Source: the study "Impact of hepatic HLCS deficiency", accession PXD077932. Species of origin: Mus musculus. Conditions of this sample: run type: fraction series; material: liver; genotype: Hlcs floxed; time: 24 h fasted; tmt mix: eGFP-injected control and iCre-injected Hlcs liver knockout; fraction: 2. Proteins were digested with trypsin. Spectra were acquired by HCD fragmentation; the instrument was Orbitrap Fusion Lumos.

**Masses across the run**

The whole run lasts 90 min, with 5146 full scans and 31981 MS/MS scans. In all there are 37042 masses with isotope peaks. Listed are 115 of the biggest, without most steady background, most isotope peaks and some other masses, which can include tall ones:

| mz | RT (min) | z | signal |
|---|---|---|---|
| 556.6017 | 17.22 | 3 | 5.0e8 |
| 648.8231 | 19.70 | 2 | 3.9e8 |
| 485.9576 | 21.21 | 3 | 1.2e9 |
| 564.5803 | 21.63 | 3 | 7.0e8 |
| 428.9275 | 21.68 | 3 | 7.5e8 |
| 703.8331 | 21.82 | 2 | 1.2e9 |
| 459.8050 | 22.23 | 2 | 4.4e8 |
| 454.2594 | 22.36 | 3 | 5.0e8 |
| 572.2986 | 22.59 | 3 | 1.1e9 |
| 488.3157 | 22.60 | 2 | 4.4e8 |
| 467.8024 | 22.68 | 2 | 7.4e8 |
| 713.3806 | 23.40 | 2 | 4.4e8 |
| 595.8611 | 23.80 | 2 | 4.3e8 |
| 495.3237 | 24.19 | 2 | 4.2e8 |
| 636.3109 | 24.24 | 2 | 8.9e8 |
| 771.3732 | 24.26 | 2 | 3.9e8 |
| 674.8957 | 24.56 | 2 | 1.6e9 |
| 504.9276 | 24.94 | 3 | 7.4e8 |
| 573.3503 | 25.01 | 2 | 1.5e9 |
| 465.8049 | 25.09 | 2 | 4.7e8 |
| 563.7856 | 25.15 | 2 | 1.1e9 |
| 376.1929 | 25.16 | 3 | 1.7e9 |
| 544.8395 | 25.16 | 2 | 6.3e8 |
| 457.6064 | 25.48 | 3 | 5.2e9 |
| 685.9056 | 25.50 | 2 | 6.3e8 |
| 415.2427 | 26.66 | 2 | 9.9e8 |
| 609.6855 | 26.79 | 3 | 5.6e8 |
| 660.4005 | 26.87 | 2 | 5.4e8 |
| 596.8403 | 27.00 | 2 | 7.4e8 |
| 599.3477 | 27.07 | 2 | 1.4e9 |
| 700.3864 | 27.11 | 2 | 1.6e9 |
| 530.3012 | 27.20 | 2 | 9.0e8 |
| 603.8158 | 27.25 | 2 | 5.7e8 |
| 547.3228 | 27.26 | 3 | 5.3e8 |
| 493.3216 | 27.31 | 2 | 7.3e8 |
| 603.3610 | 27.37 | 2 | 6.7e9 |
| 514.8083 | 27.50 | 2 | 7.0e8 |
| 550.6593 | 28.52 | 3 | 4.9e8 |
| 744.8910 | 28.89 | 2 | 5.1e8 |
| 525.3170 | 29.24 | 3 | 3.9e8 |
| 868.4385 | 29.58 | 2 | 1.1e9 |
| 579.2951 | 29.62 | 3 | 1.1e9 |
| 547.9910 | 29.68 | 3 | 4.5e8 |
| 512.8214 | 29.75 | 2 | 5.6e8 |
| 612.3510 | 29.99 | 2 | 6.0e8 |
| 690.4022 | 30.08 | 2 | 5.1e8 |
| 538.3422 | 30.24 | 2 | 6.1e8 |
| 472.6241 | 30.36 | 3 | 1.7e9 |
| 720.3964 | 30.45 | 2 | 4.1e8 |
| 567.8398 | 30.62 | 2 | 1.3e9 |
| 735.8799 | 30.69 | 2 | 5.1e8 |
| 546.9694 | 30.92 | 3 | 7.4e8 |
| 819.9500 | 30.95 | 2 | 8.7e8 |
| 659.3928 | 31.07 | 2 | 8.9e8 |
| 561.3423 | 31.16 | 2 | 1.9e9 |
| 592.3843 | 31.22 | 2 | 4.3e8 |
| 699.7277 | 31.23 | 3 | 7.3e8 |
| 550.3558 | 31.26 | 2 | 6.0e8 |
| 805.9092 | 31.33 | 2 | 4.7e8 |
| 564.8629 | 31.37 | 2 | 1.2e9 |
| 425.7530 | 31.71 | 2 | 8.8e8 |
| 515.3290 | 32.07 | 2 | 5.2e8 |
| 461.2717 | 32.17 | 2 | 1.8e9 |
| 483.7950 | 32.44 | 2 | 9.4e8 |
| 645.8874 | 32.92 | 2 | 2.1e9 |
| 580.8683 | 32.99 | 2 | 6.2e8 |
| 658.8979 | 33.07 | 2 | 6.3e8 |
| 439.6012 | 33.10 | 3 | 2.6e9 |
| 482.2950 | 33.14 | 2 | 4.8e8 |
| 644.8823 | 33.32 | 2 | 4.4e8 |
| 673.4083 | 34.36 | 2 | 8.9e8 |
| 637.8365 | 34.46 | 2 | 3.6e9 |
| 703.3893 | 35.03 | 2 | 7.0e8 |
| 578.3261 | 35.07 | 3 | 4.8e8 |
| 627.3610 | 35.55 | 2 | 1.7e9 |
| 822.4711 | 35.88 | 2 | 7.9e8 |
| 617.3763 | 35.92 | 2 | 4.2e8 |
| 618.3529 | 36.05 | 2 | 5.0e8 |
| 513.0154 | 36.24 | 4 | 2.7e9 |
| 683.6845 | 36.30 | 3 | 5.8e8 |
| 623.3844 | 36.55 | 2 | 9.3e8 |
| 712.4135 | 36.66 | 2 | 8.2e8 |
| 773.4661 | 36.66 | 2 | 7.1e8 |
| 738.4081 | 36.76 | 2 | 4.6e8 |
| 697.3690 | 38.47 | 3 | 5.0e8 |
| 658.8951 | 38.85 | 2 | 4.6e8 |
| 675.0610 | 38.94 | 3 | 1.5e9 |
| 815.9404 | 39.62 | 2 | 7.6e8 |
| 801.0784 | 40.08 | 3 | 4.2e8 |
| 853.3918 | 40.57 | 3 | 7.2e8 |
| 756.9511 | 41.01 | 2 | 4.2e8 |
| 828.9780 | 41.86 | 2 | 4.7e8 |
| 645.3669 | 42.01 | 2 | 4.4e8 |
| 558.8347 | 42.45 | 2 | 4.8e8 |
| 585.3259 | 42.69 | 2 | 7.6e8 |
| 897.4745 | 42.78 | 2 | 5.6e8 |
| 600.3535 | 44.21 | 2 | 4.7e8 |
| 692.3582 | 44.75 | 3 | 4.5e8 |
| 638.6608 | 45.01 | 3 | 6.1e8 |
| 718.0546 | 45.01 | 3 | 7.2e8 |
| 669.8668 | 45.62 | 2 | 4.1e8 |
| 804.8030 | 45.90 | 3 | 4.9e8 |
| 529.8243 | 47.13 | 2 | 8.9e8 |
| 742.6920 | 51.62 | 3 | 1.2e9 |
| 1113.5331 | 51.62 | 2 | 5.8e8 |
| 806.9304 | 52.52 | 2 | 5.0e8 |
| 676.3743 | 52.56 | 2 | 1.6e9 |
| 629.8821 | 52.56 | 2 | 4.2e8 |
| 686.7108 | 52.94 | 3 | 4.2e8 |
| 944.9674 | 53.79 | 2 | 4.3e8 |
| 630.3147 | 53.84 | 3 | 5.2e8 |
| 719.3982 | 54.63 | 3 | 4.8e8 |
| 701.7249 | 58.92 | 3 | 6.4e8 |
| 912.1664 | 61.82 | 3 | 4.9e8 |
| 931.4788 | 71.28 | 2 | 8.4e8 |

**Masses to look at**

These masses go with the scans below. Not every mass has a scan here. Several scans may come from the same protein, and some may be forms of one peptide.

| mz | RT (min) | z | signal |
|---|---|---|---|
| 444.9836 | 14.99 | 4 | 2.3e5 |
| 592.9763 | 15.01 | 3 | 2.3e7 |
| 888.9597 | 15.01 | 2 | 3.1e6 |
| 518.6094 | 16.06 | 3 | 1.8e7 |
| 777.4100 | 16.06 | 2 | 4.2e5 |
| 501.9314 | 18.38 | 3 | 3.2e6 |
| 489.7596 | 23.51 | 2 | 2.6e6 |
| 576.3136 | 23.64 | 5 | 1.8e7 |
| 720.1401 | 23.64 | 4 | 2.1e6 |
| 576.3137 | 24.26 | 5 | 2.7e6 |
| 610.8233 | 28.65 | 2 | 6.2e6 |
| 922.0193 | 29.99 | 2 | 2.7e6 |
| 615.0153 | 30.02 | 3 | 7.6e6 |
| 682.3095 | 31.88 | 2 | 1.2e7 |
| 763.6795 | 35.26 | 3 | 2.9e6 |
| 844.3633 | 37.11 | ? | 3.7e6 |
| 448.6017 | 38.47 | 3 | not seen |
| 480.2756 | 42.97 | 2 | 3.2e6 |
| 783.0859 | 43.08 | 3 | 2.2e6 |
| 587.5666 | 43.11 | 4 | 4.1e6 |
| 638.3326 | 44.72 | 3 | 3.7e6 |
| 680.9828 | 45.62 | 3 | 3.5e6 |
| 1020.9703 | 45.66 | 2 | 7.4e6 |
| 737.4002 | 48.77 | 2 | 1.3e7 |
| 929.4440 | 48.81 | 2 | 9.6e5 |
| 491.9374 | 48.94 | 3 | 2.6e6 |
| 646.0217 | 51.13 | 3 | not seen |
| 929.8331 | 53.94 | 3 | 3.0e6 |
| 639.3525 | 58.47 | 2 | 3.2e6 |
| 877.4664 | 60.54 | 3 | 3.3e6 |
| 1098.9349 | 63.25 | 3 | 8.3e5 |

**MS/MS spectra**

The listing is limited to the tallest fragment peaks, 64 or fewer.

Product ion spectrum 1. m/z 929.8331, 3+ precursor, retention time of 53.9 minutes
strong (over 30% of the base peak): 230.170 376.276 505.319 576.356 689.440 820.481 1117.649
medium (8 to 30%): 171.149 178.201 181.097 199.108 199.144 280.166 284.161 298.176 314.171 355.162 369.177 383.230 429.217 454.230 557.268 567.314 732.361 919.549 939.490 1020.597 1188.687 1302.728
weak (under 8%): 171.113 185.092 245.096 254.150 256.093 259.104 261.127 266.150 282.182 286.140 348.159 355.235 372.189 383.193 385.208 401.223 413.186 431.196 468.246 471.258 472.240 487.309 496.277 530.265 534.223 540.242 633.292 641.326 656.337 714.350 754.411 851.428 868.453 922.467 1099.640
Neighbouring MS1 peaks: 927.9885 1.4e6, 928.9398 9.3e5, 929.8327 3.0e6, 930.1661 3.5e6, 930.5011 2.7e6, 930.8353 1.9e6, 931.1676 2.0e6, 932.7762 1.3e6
Peptide: VVDASIM[+15.9949]PSVVSGNLNAPTVMIAEK[+229.1629] - very strong, 99%
Interpreted peaks:
internal PT-CO	171.11
a2	171.15
internal PT-H2O	181.10
internal PS	185.09
internal PT	199.11
b2	199.14
tag ion	230.17
internal M[+15.9949]P	245.10
internal SGN	259.10
internal IM[+15.9949]	261.13
internal PSV-H2O	266.15
y3-NH3(2+)	280.17
internal PSV	284.16
internal VDA	286.14
internal PTV	298.18
b3	314.17
internal SIM[+15.9949]	348.16
internal SGNL	372.19
y1	376.28
internal PSVV	383.23
b4	385.21
internal PTVM	429.22
internal M[+15.9949]PSV	431.20
b5-H2O	454.23
b5	472.24
y2-H2O	487.31
y2	505.32
b6-H2O	567.31
y3	576.36
y4	689.44
b7-H2O	714.35
b7	732.36
y5	820.48
y6	919.55
y7	1020.60
y8-H2O	1099.64
y8	1117.65
y9	1188.69
y10	1302.73

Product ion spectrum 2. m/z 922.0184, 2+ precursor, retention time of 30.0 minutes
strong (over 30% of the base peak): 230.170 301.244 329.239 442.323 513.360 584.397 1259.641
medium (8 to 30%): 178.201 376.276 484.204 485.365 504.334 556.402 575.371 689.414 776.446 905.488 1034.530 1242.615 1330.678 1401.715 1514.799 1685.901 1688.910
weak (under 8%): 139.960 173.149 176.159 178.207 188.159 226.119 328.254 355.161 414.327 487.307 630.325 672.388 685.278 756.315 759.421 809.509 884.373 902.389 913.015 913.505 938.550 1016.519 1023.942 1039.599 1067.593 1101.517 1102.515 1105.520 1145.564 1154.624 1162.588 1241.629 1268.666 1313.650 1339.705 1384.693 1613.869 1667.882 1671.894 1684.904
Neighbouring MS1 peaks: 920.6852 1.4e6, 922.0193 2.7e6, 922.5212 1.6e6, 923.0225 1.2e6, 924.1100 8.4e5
Peptide: [+229.1629]-VLAAPQEESNAQK[+229.1629] - very strong, 99%
Interpreted peaks:
internal PQ	226.12
tag ion	230.17
a1	301.24
b1	329.24
internal PQE	355.16
y1	376.28
a2	414.33
b2	442.32
internal PQEE	484.20
a3	485.37
y2-NH3	487.31
y2	504.33
b3	513.36
a4	556.40
y3	575.37
b4	584.40
y9(2+)	630.33
y4-NH3	672.39
internal PQEESN	685.28
y4	689.41
y5-NH3	759.42
y5	776.45
b6	809.51
y6	905.49
precursor-H2O(2+)	913.02
precursor-NH3(2+)	913.51
b7	938.55
y7-H2O	1016.52
y7	1034.53
a8	1039.60
b8	1067.59
y8-NH3	1145.56
b9	1154.62
y8	1162.59
y9-H2O	1241.63
y9-NH3	1242.62
y9	1259.64
b10	1268.67
y10-NH3	1313.65
y10	1330.68
b11	1339.71
y11-NH3	1384.69
y11	1401.72
y12	1514.80

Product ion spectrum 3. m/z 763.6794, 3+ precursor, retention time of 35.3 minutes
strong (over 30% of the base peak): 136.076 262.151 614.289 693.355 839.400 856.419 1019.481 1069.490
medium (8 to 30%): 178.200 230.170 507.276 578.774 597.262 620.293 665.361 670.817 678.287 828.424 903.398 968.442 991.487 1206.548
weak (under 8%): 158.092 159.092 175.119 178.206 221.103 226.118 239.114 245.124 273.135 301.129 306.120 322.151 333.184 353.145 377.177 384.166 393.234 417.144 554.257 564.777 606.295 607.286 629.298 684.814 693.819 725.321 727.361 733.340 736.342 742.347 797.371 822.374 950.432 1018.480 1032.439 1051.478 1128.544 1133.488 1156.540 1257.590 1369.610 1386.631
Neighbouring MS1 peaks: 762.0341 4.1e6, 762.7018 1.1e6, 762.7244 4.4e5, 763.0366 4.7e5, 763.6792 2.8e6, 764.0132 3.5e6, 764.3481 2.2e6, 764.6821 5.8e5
Peptide: [+229.1629]-YNWYYHTEPQPGM[+15.9949]DSR - very strong, 99%
Interpreted peaks:
imm Y	136.08
y1-NH3	158.09
imm W	159.09
y1	175.12
internal HT-H2O	221.10
internal PQ	226.12
tag ion	230.17
internal HT	239.11
y2-NH3	245.12
y2	262.15
internal NW-CO	273.14
internal NW	301.13
y3	377.18
b1	393.23
internal PGM[+15.9949]D	417.14
b2	507.28
b6(2+)	578.77
y6-CH4SO	614.29
b7-H2O(2+)	620.29
b7(2+)	629.30
a3	665.36
y6	678.29
b8-H2O(2+)	684.81
b3	693.36
b8(2+)	693.82
b9-H2O(2+)	733.34
b9(2+)	742.35
b10-H2O(2+)	797.37
a4	828.42
b4-NH3	839.40
b4	856.42
y8	903.40
y9-CH4SO	968.44
a5	991.49
b5	1019.48
y9	1032.44
y10-CH4SO	1069.49
a6	1128.54
y10	1133.49
b6	1156.54
y11-CH4SO	1206.55
b7	1257.59
b8-NH3	1369.61
b8	1386.63

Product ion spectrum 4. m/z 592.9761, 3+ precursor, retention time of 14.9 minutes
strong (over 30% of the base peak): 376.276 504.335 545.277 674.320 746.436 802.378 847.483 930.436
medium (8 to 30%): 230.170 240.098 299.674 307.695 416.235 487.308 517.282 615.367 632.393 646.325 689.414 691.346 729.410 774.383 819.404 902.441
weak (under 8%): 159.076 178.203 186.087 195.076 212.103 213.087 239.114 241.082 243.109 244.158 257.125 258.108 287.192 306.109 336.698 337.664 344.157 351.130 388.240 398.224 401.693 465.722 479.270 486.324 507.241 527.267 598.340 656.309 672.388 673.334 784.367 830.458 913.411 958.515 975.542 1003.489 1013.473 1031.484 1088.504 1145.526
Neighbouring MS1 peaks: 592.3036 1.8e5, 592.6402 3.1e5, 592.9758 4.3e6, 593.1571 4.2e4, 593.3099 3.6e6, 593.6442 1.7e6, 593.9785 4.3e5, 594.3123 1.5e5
Peptide: [+229.1629]-GEEEQQTGGQQK[+229.1629] - very strong, 99%
Interpreted peaks:
internal TG	159.08
internal GQ	186.09
tag ion	230.17
internal EQ-H2O	240.10
internal GGQ	243.11
y2-NH3(2+)	244.16
internal QQ	257.13
internal EQ	258.11
b1	287.19
y4-NH3(2+)	336.70
internal QTGG	344.16
y1	376.28
a2	388.24
b2-H2O	398.22
b2	416.24
y7-H2O(2+)	479.27
y2-H2O	486.32
y2-NH3	487.31
y2	504.34
a3	517.28
b3-H2O	527.27
b3	545.28
y3-NH3	615.37
y3	632.39
a4	646.33
b4-H2O	656.31
y4-NH3	672.39
b4	674.32
y4	689.41
y5-NH3	729.41
y5	746.44
a5	774.38
b5-H2O	784.37
b5	802.38
y6-NH3	830.46
y6	847.48
a6	902.44
b6-NH3	913.41
b6	930.44
y7-NH3	958.52
y7	975.54
a7	1003.49
b7-H2O	1013.47
b7	1031.48
b8	1088.50
b9	1145.53

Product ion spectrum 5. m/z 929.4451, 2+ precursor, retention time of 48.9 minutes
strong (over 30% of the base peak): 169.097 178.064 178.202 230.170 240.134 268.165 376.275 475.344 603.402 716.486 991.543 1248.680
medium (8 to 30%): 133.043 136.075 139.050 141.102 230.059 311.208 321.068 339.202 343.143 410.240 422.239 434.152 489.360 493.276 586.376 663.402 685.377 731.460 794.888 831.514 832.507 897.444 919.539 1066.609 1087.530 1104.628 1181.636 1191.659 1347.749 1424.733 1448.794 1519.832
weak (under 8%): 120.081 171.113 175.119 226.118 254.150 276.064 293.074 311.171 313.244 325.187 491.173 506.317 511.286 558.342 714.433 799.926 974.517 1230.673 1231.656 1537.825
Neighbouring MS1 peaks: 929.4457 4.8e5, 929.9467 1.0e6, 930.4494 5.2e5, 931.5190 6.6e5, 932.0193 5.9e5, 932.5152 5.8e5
Peptide: C[+57.0215]C[+57.0215]LGWDFSTQQVK[+229.1629] - very strong, 99%
Interpreted peaks:
imm F	120.08
a1	133.04
tag ion	230.17
a2	293.07
b2	321.07
y1	376.28
b3	434.15
y2	475.34
b4	491.17
y3-NH3	586.38
y3	603.40
y4-NH3	714.43
y4	731.46
y5	832.51
y6	919.54
y7	1066.61
y8	1181.64
y10	1424.73
y11	1537.83

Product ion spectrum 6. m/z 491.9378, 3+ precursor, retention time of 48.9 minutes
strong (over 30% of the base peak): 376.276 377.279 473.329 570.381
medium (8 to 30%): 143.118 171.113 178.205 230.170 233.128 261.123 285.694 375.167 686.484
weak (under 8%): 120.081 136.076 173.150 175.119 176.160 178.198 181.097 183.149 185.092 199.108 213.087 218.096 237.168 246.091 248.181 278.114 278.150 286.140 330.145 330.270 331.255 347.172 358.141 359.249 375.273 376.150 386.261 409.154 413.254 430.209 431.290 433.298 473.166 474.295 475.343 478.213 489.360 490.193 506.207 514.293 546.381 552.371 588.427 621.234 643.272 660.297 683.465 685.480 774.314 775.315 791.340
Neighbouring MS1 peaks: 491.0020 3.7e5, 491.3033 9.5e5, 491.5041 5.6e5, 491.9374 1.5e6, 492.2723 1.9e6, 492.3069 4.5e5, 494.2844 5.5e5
Peptide: GLDPYNMLPPK[+229.1629] - very strong, 99%
Interpreted peaks:
imm Y	136.08
a2	143.12
b2	171.11
internal DP-CO	185.09
internal DP	213.09
internal NM-CO	218.10
tag ion	230.17
internal PY-CO	233.13
y2(2+)	237.17
internal NM	246.09
internal PY	261.12
internal YN	278.11
y3(2+)	285.69
b3	286.14
y1-NH3	359.25
internal PYN	375.17
internal DPY	376.15
y1	376.28
internal YNM	409.15
y2	473.33
internal DPYN	490.19
internal PYNM	506.21
y3-H2O	552.37
y3	570.38
b6-NH3	643.27
b6	660.30
y4	683.47
b7-NH3	774.31
b7	791.34

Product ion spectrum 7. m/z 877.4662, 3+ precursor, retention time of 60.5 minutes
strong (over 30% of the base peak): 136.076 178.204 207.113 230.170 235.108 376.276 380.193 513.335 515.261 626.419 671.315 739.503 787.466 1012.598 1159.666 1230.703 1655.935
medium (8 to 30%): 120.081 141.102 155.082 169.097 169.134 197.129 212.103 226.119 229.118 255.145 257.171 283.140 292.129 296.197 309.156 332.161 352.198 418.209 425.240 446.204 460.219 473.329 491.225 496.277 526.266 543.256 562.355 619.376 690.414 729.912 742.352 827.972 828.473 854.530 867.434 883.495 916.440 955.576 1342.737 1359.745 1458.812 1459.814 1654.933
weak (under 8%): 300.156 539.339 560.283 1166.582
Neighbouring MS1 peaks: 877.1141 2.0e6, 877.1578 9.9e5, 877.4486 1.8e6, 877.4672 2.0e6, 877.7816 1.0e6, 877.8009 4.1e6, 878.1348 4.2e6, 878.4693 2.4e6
Peptide: AYAPGGPAYQPVVEAFGTDILHK[+229.1629] - very strong, 98%
Interpreted peaks:
imm F	120.08
imm Y	136.08
internal AP-CO	141.10
internal PG	155.08
internal AP	169.10
internal PV-CO	169.13
internal PV	197.13
a2	207.11
internal PGG	212.10
internal QP	226.12
internal VE	229.12
tag ion	230.17
b2	235.11
y2(2+)	257.17
internal APGG	283.14
internal YQ	292.13
internal PVV	296.20
internal VEA	300.16
internal PGGP	309.16
internal YAP	332.16
y1	376.28
internal PGGPA	380.19
internal PVVE	425.24
b5	460.22
internal PVVEA	496.28
y2	513.34
internal PGGPAY	543.26
y3	626.42
y11(2+)	729.91
y4	739.50
y13(2+)	827.97
y13(2+) isotope	828.47
y5	854.53
y14-NH3(2+)	883.50
y6	955.58
y7	1012.60
y8	1159.67
y9	1230.70
y10	1359.75
y11	1458.81
y11 isotope	1459.81
y13	1654.93
y13 isotope	1655.94

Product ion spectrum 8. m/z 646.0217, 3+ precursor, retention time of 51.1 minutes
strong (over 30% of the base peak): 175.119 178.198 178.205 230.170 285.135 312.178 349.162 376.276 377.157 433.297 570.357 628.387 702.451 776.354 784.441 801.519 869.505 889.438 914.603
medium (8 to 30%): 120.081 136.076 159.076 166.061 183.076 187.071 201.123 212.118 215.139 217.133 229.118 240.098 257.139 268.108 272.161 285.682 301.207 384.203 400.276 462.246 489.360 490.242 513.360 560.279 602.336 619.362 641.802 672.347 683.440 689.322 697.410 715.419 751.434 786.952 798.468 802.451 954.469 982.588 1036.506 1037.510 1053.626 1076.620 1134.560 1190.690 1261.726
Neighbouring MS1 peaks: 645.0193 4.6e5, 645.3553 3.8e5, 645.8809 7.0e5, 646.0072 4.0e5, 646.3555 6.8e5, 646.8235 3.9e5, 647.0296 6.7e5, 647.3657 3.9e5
Peptide: FHVELEQALADLHGK[+229.1629] - very strong, 99%
Interpreted peaks:
imm F	120.08
tag ion	230.17
a2	257.14
b2	285.14
y3(2+)	285.68
y1	376.28
b3	384.20
y2	433.30
y3	570.36
y4	683.44
y5	798.47
y6	869.51
b8	954.47
y7	982.59
y8	1053.63

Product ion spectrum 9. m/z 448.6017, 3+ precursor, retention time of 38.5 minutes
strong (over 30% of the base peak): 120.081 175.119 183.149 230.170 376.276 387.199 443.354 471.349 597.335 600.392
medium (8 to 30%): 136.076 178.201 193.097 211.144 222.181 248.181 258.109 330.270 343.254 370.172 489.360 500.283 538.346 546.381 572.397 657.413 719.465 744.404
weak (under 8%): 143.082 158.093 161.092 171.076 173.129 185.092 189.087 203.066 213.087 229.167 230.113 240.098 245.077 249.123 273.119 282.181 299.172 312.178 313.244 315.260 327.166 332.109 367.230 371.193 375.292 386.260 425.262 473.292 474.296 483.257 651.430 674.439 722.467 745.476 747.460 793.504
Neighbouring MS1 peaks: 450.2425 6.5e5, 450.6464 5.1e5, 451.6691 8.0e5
Peptide: K[+229.1629]IEFPLPDR - strong, 90%
Interpreted peaks:
imm F	120.08
y1-NH3	158.09
y1	175.12
internal PL-CO	183.15
internal PD-CO	185.09
internal PL	211.14
internal PD	213.09
tag ion	230.17
y2-NH3	273.12
y5(2+)	299.17
a1	330.27
y3-NH3	370.17
y3	387.20
a2	443.35
b2	471.35
y4-NH3	483.26
y4	500.28
a3	572.40
y5	597.34
b3	600.39
a4	719.47
y6	744.40
b4	747.46

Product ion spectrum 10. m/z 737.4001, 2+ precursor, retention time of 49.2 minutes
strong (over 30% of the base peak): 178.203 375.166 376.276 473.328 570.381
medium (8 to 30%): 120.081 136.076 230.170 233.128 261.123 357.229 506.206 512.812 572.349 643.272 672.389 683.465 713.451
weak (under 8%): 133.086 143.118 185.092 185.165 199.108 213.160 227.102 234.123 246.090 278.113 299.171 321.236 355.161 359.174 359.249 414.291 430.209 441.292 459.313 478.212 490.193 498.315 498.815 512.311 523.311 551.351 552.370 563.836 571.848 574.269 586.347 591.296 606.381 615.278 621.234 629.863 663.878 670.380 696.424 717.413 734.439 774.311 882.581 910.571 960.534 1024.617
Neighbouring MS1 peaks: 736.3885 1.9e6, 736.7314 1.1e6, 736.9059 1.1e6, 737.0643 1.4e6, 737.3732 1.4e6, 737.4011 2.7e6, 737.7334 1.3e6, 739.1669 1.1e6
Same neutral mass as scan 6, in a different charge state and at about the same time. Recurring here: scan 6's y1, y2, y3 and y4.
Peptide: GLDPYNMLPPK[+229.1629] - weak, 50% / something else - weak, 50%
Interpreted peaks:
imm Y	136.08
a2	143.12
tag ion	230.17
internal NML	359.17
y1-NH3	359.25
internal PYN	375.17
y1	376.28
y2	473.33
internal DPYN	490.19
internal PYNM	506.21
y3-H2O	552.37
y3	570.38
b6-NH3	643.27
y4	683.47
b7-NH3	774.31

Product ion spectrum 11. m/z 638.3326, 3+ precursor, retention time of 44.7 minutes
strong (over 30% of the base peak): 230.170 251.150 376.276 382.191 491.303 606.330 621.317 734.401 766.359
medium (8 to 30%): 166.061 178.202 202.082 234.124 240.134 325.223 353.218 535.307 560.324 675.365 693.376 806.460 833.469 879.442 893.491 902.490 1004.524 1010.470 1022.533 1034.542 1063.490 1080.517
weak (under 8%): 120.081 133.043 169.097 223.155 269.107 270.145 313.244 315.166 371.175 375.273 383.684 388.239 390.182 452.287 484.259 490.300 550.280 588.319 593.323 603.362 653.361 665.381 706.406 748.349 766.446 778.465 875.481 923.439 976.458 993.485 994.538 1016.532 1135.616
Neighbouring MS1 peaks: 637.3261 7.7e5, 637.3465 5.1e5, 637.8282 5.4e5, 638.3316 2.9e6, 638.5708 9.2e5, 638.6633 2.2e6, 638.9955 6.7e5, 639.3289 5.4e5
Peptide: IHMPAALVSNLC[+57.0215]DDK[+229.1629] - very strong, 99%
Interpreted peaks:
imm C(cam)	133.04
internal PA	169.10
internal SN	202.08
a2	223.16
tag ion	230.17
internal PAA	240.13
b2	251.15
internal HM	269.11
internal SNL	315.17
internal PAAL	353.22
internal MPAA	371.18
y1	376.28
b3	382.19
y4(2+)	383.68
internal PAALV	452.29
y2	491.30
b5	550.28
y3-H2O	588.32
a6	593.32
y3	606.33
b6	621.32
a7	706.41
b7	734.40
y4-H2O	748.35
y4	766.36
b8	833.47
y5	879.44
b9-H2O	902.49
y6-NH3	976.46
y6	993.49
b10-H2O	1016.53
b10	1034.54
y7-NH3	1063.49
y7	1080.52

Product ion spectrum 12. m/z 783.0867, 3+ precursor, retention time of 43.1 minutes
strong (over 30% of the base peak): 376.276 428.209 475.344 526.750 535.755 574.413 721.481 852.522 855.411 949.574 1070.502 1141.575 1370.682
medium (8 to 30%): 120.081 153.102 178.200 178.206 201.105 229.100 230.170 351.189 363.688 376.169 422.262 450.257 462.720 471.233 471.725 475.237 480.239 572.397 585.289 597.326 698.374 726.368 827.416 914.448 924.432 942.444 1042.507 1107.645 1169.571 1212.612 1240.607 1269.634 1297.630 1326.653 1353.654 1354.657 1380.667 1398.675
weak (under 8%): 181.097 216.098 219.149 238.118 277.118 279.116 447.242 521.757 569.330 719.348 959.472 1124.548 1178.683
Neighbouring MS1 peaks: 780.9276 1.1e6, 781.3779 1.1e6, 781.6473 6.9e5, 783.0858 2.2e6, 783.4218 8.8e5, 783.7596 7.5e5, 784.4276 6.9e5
Peptide: RGHVFEESQVAGTPMFVVK[+229.1629] - very strong, 99%
Interpreted peaks:
imm F	120.08
internal PM-CO	201.11
internal SQ	216.10
internal PM	229.10
tag ion	230.17
internal FE	277.12
internal MF	279.12
b3	351.19
b6(2+)	363.69
internal PMF	376.17
y1	376.28
a4	422.26
b7(2+)	428.21
b4	450.26
b8-H2O(2+)	462.72
b8(2+)	471.73
internal PMFV	475.24
y2	475.34
b9-H2O(2+)	526.75
b9(2+)	535.76
a5	569.33
y3	574.41
b10(2+)	585.29
b5	597.33
a6	698.37
y4	721.48
b6	726.37
a7	827.42
y5	852.52
b7	855.41
a8	914.45
b8-H2O	924.43
b8	942.44
y6	949.57
a9	1042.51
b9	1070.50
y8	1107.65
a10	1141.58
b10	1169.57
y9	1178.68
a11	1212.61
b11	1240.61
a12	1269.63
b12	1297.63
a13	1370.68
b13-H2O	1380.67
b13	1398.68

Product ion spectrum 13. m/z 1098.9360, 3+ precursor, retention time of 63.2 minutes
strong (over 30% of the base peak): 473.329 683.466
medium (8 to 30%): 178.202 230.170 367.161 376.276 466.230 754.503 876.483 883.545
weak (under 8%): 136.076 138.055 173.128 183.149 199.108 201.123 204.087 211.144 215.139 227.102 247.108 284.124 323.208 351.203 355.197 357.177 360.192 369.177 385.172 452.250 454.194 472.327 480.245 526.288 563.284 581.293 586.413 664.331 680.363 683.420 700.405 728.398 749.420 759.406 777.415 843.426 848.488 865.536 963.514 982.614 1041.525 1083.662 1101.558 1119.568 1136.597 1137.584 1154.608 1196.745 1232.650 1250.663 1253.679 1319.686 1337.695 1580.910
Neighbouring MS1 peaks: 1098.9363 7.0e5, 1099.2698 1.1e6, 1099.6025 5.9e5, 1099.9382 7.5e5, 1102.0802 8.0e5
Peptide: YTLPPGVDPTLVSSSLSPEGTLTVEAPLPK[+229.1629] - very strong, 99%
Interpreted peaks:
imm Y	136.08
internal SL-CO	173.13
internal LP-CO	183.15
internal PT	199.11
internal SL	201.12
internal LP	211.14
internal TL	215.14
internal PE	227.10
tag ion	230.17
b2-H2O	247.11
internal PEG	284.12
internal PPGV	351.20
b3-H2O	360.19
internal PGVD	369.18
y1	376.28
internal PEGT	385.17
internal PPGVD	466.23
y2	473.33
internal PPGVDP	563.28
y3	586.41
y4	683.47
a7	700.41
b7	728.40
y5	754.50
b8	843.43
y6-H2O	865.54
y6	883.55
y7	982.61
b10	1041.53
y8	1083.66
b11-H2O	1136.60
b11	1154.61
y9	1196.75
b12	1253.68
y13	1580.91

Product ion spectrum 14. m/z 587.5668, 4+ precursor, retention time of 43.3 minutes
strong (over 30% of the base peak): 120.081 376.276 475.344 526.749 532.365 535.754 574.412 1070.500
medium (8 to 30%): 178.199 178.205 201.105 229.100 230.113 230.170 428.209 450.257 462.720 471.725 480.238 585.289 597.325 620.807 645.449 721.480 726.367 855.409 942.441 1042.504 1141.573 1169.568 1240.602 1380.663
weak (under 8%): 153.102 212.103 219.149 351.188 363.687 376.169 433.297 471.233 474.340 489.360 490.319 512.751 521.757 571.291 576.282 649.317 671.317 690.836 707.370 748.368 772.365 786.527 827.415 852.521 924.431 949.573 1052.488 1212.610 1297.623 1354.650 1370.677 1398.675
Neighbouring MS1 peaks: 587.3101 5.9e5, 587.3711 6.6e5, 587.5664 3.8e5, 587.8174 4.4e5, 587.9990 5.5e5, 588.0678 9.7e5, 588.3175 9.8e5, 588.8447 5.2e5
The same neutral mass as scan 12, in a different charge state and at about the same time. Recurring here: that scan's b12, b13, y1, y2, y3, y4, y5 and y6.
Peptide: RGHVFEESQVAGTPMFVVK[+229.1629] - very strong, 99%
Interpreted peaks:
imm F	120.08
internal PM-CO	201.11
internal AGT-H2O	212.10
internal PM	229.10
internal AGT	230.11
tag ion	230.17
b3	351.19
b6(2+)	363.69
internal PMF	376.17
y1	376.28
b7(2+)	428.21
b4	450.26
b8-H2O(2+)	462.72
b8(2+)	471.73
y2	475.34
b9-H2O(2+)	526.75
b9(2+)	535.75
y3	574.41
b10-H2O(2+)	576.28
b10(2+)	585.29
b5	597.33
b11(2+)	620.81
b12(2+)	649.32
b13-H2O(2+)	690.84
y4	721.48
b6	726.37
b14(2+)	748.37
a7	827.42
y5	852.52
b7	855.41
b8-H2O	924.43
b8	942.44
y6	949.57
a9	1042.50
b9-H2O	1052.49
b9	1070.50
a10	1141.57
b10	1169.57
a11	1212.61
b11	1240.60
b12	1297.62
a13	1370.68
b13-H2O	1380.66
b13	1398.68

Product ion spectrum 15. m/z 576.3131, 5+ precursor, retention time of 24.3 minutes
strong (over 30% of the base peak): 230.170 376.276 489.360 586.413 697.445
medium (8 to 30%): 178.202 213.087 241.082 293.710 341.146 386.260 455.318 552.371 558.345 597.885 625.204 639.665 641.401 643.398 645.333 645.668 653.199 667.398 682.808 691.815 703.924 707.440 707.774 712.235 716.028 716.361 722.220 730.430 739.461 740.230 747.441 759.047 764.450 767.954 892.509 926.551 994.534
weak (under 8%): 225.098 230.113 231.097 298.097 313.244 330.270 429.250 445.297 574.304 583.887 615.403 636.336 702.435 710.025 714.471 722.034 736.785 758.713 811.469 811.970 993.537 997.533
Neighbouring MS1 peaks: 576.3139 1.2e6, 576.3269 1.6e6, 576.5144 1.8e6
Peptide: EEDC[+57.0215]HSPTSK[+229.1629]PPK[+229.1629]PDQPLK[+229.1629] - strong, 90%
Interpreted peaks:
internal PD	213.09
internal HS	225.10
tag ion	230.17
a2	231.10
b2-H2O	241.08
y3(2+)	293.71
internal C[+57.0215]H	298.10
internal PDQ	341.15
y1	376.28
internal SK[+229.1629]	445.30
internal K[+229.1629]P	455.32
y2	489.36
internal K[+229.1629]PP	552.37
y3	586.41
y11(3+)	641.40
internal PTSK[+229.1629]	643.40
b5-H2O	653.20
internal PK[+229.1629]PD	667.40
b10-H2O(2+)	691.82
y4-NH3	697.45
y13(3+)	707.44
y13(3+) isotope	707.77
y4	714.47
b15(3+)	722.03
y9(2+)	739.46
b6-H2O	740.23
internal PPK[+229.1629]PD	764.45
internal PPK[+229.1629]PDQ	892.51
y6	926.55

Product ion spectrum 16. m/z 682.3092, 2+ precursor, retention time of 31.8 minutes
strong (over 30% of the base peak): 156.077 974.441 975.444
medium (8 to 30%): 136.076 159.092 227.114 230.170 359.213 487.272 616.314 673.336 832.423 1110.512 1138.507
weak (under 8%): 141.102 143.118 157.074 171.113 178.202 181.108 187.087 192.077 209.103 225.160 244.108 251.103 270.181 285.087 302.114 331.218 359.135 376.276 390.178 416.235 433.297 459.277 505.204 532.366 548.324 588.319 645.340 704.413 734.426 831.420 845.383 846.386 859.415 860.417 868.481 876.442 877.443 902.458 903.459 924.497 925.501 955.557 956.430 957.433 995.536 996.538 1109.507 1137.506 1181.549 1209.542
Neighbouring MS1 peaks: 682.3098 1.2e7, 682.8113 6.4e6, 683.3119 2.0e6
Peptide: [+229.1629]-EGAEGWDYAH - very strong, 99%
Interpreted peaks:
imm Y	136.08
y1	156.08
imm W	159.09
y2-H2O	209.10
y2	227.11
tag ion	230.17
internal GW	244.11
internal WD	302.11
a1	331.22
internal GWD	359.14
b1	359.21
y3	390.18
b2	416.24
a3	459.28
b3	487.27
y4	505.20
a4	588.32
b4	616.31
a5	645.34
b5	673.34
a6	831.42
b6	859.42
b7-H2O	956.43
b7	974.44
a8	1109.51
b8	1137.51

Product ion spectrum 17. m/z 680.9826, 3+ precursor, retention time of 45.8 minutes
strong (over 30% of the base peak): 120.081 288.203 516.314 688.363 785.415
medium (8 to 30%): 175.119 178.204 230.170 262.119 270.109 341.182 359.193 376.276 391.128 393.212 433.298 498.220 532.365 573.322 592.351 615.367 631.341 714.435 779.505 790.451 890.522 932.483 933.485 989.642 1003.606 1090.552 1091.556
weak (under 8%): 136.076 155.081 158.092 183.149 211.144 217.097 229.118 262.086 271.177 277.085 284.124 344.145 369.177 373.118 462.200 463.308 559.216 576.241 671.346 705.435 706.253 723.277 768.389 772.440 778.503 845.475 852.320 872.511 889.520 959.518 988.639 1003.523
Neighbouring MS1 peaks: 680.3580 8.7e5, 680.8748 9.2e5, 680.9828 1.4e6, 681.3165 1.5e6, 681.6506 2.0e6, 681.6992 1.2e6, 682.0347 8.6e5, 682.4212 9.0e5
Peptide: FNAENM[+15.9949]EVSAFPGDVEIR - very strong, 99%
Interpreted peaks:
imm F	120.08
internal PG	155.08
y1-NH3	158.09
y1	175.12
internal EV	229.12
internal NM[+15.9949]	262.09
b2	262.12
internal PGD	270.11
y2-NH3	271.18
internal M[+15.9949]E	277.09
y2	288.20
internal DVE	344.15
internal PGDV	369.18
internal ENM[+15.9949]-H2O	373.12
internal ENM[+15.9949]	391.13
y7(2+)	393.21
b4	462.20
internal PGDVE	498.22
y4	516.31
b5-NH3	559.22
b5	576.24
y5	631.34
y6	688.36
b6-NH3	706.25
b6	723.28
y7-NH3	768.39
y7	785.42
b7	852.32
y8	932.48
y9	1003.52
y10	1090.55
y10 isotope	1091.56

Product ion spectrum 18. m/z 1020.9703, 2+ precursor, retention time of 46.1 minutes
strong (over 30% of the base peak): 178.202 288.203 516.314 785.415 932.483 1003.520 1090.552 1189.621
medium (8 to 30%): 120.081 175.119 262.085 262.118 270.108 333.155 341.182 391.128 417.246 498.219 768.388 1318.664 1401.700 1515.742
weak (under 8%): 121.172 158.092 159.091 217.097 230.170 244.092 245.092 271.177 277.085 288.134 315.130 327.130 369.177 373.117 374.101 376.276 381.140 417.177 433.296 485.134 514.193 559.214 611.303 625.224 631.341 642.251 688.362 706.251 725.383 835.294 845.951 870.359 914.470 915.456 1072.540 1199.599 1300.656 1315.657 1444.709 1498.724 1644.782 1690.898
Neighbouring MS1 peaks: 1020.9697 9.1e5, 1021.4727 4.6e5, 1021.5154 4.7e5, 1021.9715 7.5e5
The same neutral mass as scan 17, in a different charge state and at about the same time. Recurring here: that scan's y2, y4, y5, y6, y7, y8, y9 and y10.
Peptide: FNAENM[+15.9949]EVSAFPGDVEIR - very strong, 99%
Interpreted peaks:
imm F	120.08
y1-NH3	158.09
y1	175.12
internal EN	244.09
b2-NH3	245.09
internal NM[+15.9949]	262.09
b2	262.12
internal PGD	270.11
y2-NH3	271.18
internal M[+15.9949]E	277.09
y2	288.20
internal NAE	315.13
b3	333.16
internal PGDV	369.18
internal ENM[+15.9949]-H2O	373.12
internal ENM[+15.9949]	391.13
internal FPGD	417.18
y3	417.25
internal PGDVE	498.22
y4	516.31
b5-NH3	559.21
internal PGDVEI	611.30
y5	631.34
y6	688.36
b6-NH3	706.25
y7-NH3	768.39
y7	785.42
b7-NH3	835.29
y8-H2O	914.47
y8-NH3	915.46
y8	932.48
y9	1003.52
y10-H2O	1072.54
y10	1090.55
y11	1189.62
y12-H2O	1300.66
y12	1318.66
y13-CH4SO	1401.70
y14-CH4SO	1515.74
y15-CH4SO	1644.78

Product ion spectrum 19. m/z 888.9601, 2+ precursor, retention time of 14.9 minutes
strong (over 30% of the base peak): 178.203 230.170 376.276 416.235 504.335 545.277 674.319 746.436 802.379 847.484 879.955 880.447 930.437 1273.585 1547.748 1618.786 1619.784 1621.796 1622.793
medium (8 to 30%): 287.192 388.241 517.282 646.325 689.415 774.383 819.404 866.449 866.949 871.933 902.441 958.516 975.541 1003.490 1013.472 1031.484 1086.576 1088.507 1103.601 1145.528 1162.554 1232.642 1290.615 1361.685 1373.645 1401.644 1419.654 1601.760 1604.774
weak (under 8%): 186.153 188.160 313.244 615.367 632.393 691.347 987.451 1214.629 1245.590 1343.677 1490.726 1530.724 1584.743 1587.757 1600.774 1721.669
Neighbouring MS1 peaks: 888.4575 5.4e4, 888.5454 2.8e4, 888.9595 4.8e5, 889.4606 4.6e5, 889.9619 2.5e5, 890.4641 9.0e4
Same neutral mass as scan 4, in a different charge state and at about the same time. Shared peaks include that scan's b9, y1, y2, y3, y4, y5, y6 and y7.
Peptide: [+229.1629]-GEEEQQTGGQQK[+229.1629] - very strong, 99%
Interpreted peaks:
tag ion	230.17
b1	287.19
y1	376.28
a2	388.24
b2	416.24
y2	504.34
a3	517.28
b3	545.28
y3-NH3	615.37
y3	632.39
a4	646.33
b4	674.32
y4	689.42
y5	746.44
a5	774.38
b5	802.38
y6	847.48
precursor-H2O(2+)	879.96
precursor-NH3(2+)	880.45
a6	902.44
b6	930.44
y7-NH3	958.52
y7	975.54
a7	1003.49
b7-H2O	1013.47
b7	1031.48
y8-NH3	1086.58
b8	1088.51
y8	1103.60
b9	1145.53
y9-H2O	1214.63
y9	1232.64
a10	1245.59
b10	1273.59
y10-H2O	1343.68
y10	1361.69
a11	1373.65
b11	1401.64
y11	1490.73

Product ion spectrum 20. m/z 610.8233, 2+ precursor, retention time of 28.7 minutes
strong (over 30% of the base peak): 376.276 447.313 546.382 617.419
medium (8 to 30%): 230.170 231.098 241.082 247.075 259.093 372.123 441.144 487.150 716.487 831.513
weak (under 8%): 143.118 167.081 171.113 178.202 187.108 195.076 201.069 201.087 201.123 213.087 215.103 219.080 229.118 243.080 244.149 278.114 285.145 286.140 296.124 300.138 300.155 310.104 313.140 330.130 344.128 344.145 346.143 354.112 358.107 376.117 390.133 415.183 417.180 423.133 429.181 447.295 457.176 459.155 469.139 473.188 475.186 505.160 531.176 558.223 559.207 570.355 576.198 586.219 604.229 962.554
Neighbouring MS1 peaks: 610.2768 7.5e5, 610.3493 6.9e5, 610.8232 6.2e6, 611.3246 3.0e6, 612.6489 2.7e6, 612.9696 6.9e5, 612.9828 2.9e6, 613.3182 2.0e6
Peptide: EEMDVAVAK[+229.1629] - very strong, 99%
Interpreted peaks:
internal VA-CO	143.12
internal VA	171.11
internal DV-CO	187.11
internal DV	215.10
internal MD-CO	219.08
tag ion	230.17
a2	231.10
b2-H2O	241.08
internal MD	247.08
b2	259.09
internal DVA	286.14
internal MDV	346.14
internal EMD-H2O	358.11
b3-H2O	372.12
internal EMD	376.12
y1	376.28
b3	390.13
internal MDVA	417.18
y2	447.31
internal EMDV	475.19
b4-H2O	487.15
b4	505.16
y3	546.38
b5-H2O	586.22
b5	604.23
y4	617.42
y5	716.49
y6	831.51
y7	962.55

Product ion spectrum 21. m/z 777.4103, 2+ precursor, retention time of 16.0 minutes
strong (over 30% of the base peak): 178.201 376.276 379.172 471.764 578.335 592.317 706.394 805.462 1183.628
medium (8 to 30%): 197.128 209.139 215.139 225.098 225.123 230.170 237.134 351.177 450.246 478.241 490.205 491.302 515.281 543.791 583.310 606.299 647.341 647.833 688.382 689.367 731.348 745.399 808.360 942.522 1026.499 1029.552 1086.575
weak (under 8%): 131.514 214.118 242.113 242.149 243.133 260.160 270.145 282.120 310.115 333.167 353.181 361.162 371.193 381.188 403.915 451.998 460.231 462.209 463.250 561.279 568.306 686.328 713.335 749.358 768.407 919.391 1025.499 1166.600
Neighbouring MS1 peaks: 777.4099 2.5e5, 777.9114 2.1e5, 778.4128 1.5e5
Peptide: ELQPGSHVQSDK[+229.1629] - very strong, 99%
Interpreted peaks:
internal HV-CO	209.14
a2	215.14
internal SH	225.10
b2-H2O	225.12
tag ion	230.17
internal HV	237.13
internal PGS	242.11
internal LQ	242.15
b2	243.13
internal GSH	282.12
b3-H2O	353.18
b3	371.19
y1	376.28
internal PGSH	379.17
internal GSHV	381.19
y6-NH3(2+)	463.25
y6(2+)	471.76
internal PGSHV	478.24
y2	491.30
y7(2+)	515.28
y8(2+)	543.79
y3	578.34
y9-H2O(2+)	583.31
y9(2+)	592.32
internal PGSHVQ	606.30
y10-H2O(2+)	647.34
y10-NH3(2+)	647.83
y4-H2O	688.38
y4-NH3	689.37
y4	706.39
b7-H2O	731.35
b7	749.36
precursor-H2O(2+)	768.41
y5	805.46
y6	942.52
y7	1029.55
y8	1086.58
y9-NH3	1166.60
y9	1183.63

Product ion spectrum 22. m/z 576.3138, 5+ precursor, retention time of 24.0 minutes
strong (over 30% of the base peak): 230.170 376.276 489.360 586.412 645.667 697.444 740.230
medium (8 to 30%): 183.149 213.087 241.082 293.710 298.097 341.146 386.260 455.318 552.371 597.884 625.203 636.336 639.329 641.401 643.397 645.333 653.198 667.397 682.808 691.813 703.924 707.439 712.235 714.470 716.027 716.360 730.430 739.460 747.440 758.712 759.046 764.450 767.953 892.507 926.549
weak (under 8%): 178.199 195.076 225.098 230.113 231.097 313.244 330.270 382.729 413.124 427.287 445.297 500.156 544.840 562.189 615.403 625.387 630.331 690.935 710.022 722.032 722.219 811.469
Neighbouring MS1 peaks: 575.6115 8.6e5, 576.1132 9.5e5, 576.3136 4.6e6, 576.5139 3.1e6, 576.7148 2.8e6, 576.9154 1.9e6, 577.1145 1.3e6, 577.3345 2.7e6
The same precursor as scan 15 and at about the same time. The peaks in common include that scan's y2, y3, y3(2+), y4, y6, y9(2+), y11(3+) and y13(3+).
Peptide: EEDC[+57.0215]HSPTSK[+229.1629]PPK[+229.1629]PDQPLK[+229.1629] - very strong, 99%
Interpreted peaks:
internal PD	213.09
internal HS	225.10
tag ion	230.17
a2	231.10
b2-H2O	241.08
y3(2+)	293.71
internal C[+57.0215]H	298.10
internal PDQ	341.15
y1	376.28
internal DC[+57.0215]H	413.12
internal SK[+229.1629]-H2O	427.29
internal SK[+229.1629]	445.30
internal K[+229.1629]P	455.32
y2	489.36
internal DC[+57.0215]HS	500.16
internal K[+229.1629]PP	552.37
y3	586.41
y11(3+)	641.40
internal PTSK[+229.1629]	643.40
b5-H2O	653.20
internal PK[+229.1629]PD	667.40
y8(2+)	690.94
b10-H2O(2+)	691.81
y4-NH3	697.44
y13(3+)	707.44
y4	714.47
b15(3+)	722.03
y9(2+)	739.46
b6-H2O	740.23
internal PPK[+229.1629]PD	764.45
internal PPK[+229.1629]PDQ	892.51
y6	926.55

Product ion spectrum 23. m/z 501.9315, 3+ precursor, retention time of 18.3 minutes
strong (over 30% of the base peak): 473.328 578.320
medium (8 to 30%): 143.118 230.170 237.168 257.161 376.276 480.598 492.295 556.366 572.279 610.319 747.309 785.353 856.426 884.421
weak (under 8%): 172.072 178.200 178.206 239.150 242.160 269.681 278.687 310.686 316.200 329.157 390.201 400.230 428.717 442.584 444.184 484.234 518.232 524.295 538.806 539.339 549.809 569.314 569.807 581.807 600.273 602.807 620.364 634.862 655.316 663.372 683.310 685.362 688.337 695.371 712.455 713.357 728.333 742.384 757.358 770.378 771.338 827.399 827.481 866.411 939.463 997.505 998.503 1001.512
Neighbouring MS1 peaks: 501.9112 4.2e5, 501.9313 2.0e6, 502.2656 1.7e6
Peptide: GGGIGDRDGVM[+15.9949]PK[+229.1629] - very strong, 99%
Interpreted peaks:
b3	172.07
tag ion	230.17
y2(2+)	237.17
y3-CH4SO(2+)	278.69
y3(2+)	310.69
internal GDR	329.16
y1	376.28
internal GDRD	444.18
y2	473.33
precursor-CH4SO(3+)	480.60
y7-CH4SO(2+)	492.30
y7(2+)	524.30
y8-CH4SO(2+)	549.81
y3-CH4SO	556.37
y9-CH4SO(2+)	578.32
y8(2+)	581.81
y9(2+)	610.32
y3	620.36
y11-CH4SO(2+)	663.37
y11(2+)	695.37
y5-CH4SO	712.46
b8	728.33
a9	757.36
b9	785.35
y6-CH4SO	827.48
a10	856.43
b10-H2O	866.41
b10	884.42

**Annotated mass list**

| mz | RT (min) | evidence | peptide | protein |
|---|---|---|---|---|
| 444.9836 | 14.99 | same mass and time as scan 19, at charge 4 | [+229.1629]-GEEEQQTGGQQK[+229.1629] | Hdhd5 |
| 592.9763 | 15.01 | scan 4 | [+229.1629]-GEEEQQTGGQQK[+229.1629] | Hdhd5 |
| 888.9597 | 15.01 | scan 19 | [+229.1629]-GEEEQQTGGQQK[+229.1629] | Hdhd5 |
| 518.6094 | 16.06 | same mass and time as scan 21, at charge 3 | ELQPGSHVQSDK[+229.1629] | Chdh |
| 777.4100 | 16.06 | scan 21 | ELQPGSHVQSDK[+229.1629] | Chdh |
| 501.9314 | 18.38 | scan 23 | GGGIGDRDGVM[+15.9949]PK[+229.1629] | Alas1 |
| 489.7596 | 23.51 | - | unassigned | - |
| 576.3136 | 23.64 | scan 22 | EEDC[+57.0215]HSPTSK[+229.1629]PPK[+229.1629]PDQPLK[+229.1629] | Eif4b |
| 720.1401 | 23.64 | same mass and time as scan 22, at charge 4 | EEDC[+57.0215]HSPTSK[+229.1629]PPK[+229.1629]PDQPLK[+229.1629] | Eif4b |
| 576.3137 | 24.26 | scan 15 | EEDC[+57.0215]HSPTSK[+229.1629]PPK[+229.1629]PDQPLK[+229.1629] | Eif4b |
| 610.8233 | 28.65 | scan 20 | EEMDVAVAK[+229.1629] | Coasy |
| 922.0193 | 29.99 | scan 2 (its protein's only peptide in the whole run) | [+229.1629]-VLAAPQEESNAQK[+229.1629] | Ldah (rests on one peptide) |
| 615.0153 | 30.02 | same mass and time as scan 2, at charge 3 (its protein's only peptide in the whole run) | [+229.1629]-VLAAPQEESNAQK[+229.1629] | Ldah (rests on one peptide) |
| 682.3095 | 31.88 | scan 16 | [+229.1629]-EGAEGWDYAH | Chdh |
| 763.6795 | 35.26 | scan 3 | [+229.1629]-YNWYYHTEPQPGM[+15.9949]DSR | Chdh |
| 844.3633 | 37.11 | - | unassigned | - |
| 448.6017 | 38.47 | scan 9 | K[+229.1629]IEFPLPDR | Psmc4 |
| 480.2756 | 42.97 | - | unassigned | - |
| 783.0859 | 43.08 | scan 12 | RGHVFEESQVAGTPMFVVK[+229.1629] | Eef2 |
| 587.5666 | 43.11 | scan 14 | RGHVFEESQVAGTPMFVVK[+229.1629] | Eef2 |
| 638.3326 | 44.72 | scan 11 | IHMPAALVSNLC[+57.0215]DDK[+229.1629] | Chdh |
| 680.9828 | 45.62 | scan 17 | FNAENM[+15.9949]EVSAFPGDVEIR | Xylb |
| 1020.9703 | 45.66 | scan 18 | FNAENM[+15.9949]EVSAFPGDVEIR | Xylb |
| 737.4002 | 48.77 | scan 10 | GLDPYNMLPPK[+229.1629] (uncertain) | Cox5b, if the peptide is right |
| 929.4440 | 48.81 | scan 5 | C[+57.0215]C[+57.0215]LGWDFSTQQVK[+229.1629] | Xylb |
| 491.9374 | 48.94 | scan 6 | GLDPYNMLPPK[+229.1629] | Cox5b |
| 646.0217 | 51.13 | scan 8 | FHVELEQALADLHGK[+229.1629] | Alas1 |
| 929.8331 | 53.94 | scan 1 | VVDASIM[+15.9949]PSVVSGNLNAPTVMIAEK[+229.1629] | Chdh |
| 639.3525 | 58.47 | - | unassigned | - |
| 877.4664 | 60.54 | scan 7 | AYAPGGPAYQPVVEAFGTDILHK[+229.1629] | Coasy |
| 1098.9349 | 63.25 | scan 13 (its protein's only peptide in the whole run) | YTLPPGVDPTLVSSSLSPEGTLTVEAPLPK[+229.1629] | Hspb1 (rests on one peptide) |

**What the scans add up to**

- Scans 1, 3, 11, 16 and 21: 5 peptides of Choline dehydrogenase, mitochondrial (Chdh, Q8BJ64). These scans cover residues 90-120, 155-164, 487-498 and 544-568 of its 596 residues.
- Scans 5, 17 and 18: 2 peptides of Xylulose kinase (Xylb, Q3TNA1). These scans cover residues 24-36 and 407-424 of its 551 residues.
- Scans 7 and 20: 2 peptides of Bifunctional coenzyme A synthase (Coasy, Q9DBL7). These scans cover residues 394-416 and 453-461 of its 563 residues.
- Scans 8 and 23: 2 peptides of 5-aminolevulinate synthase, non-specific, mitochondrial (Alas1, Q8VC19). These scans cover residues 291-305 and 425-437 of its 642 residues.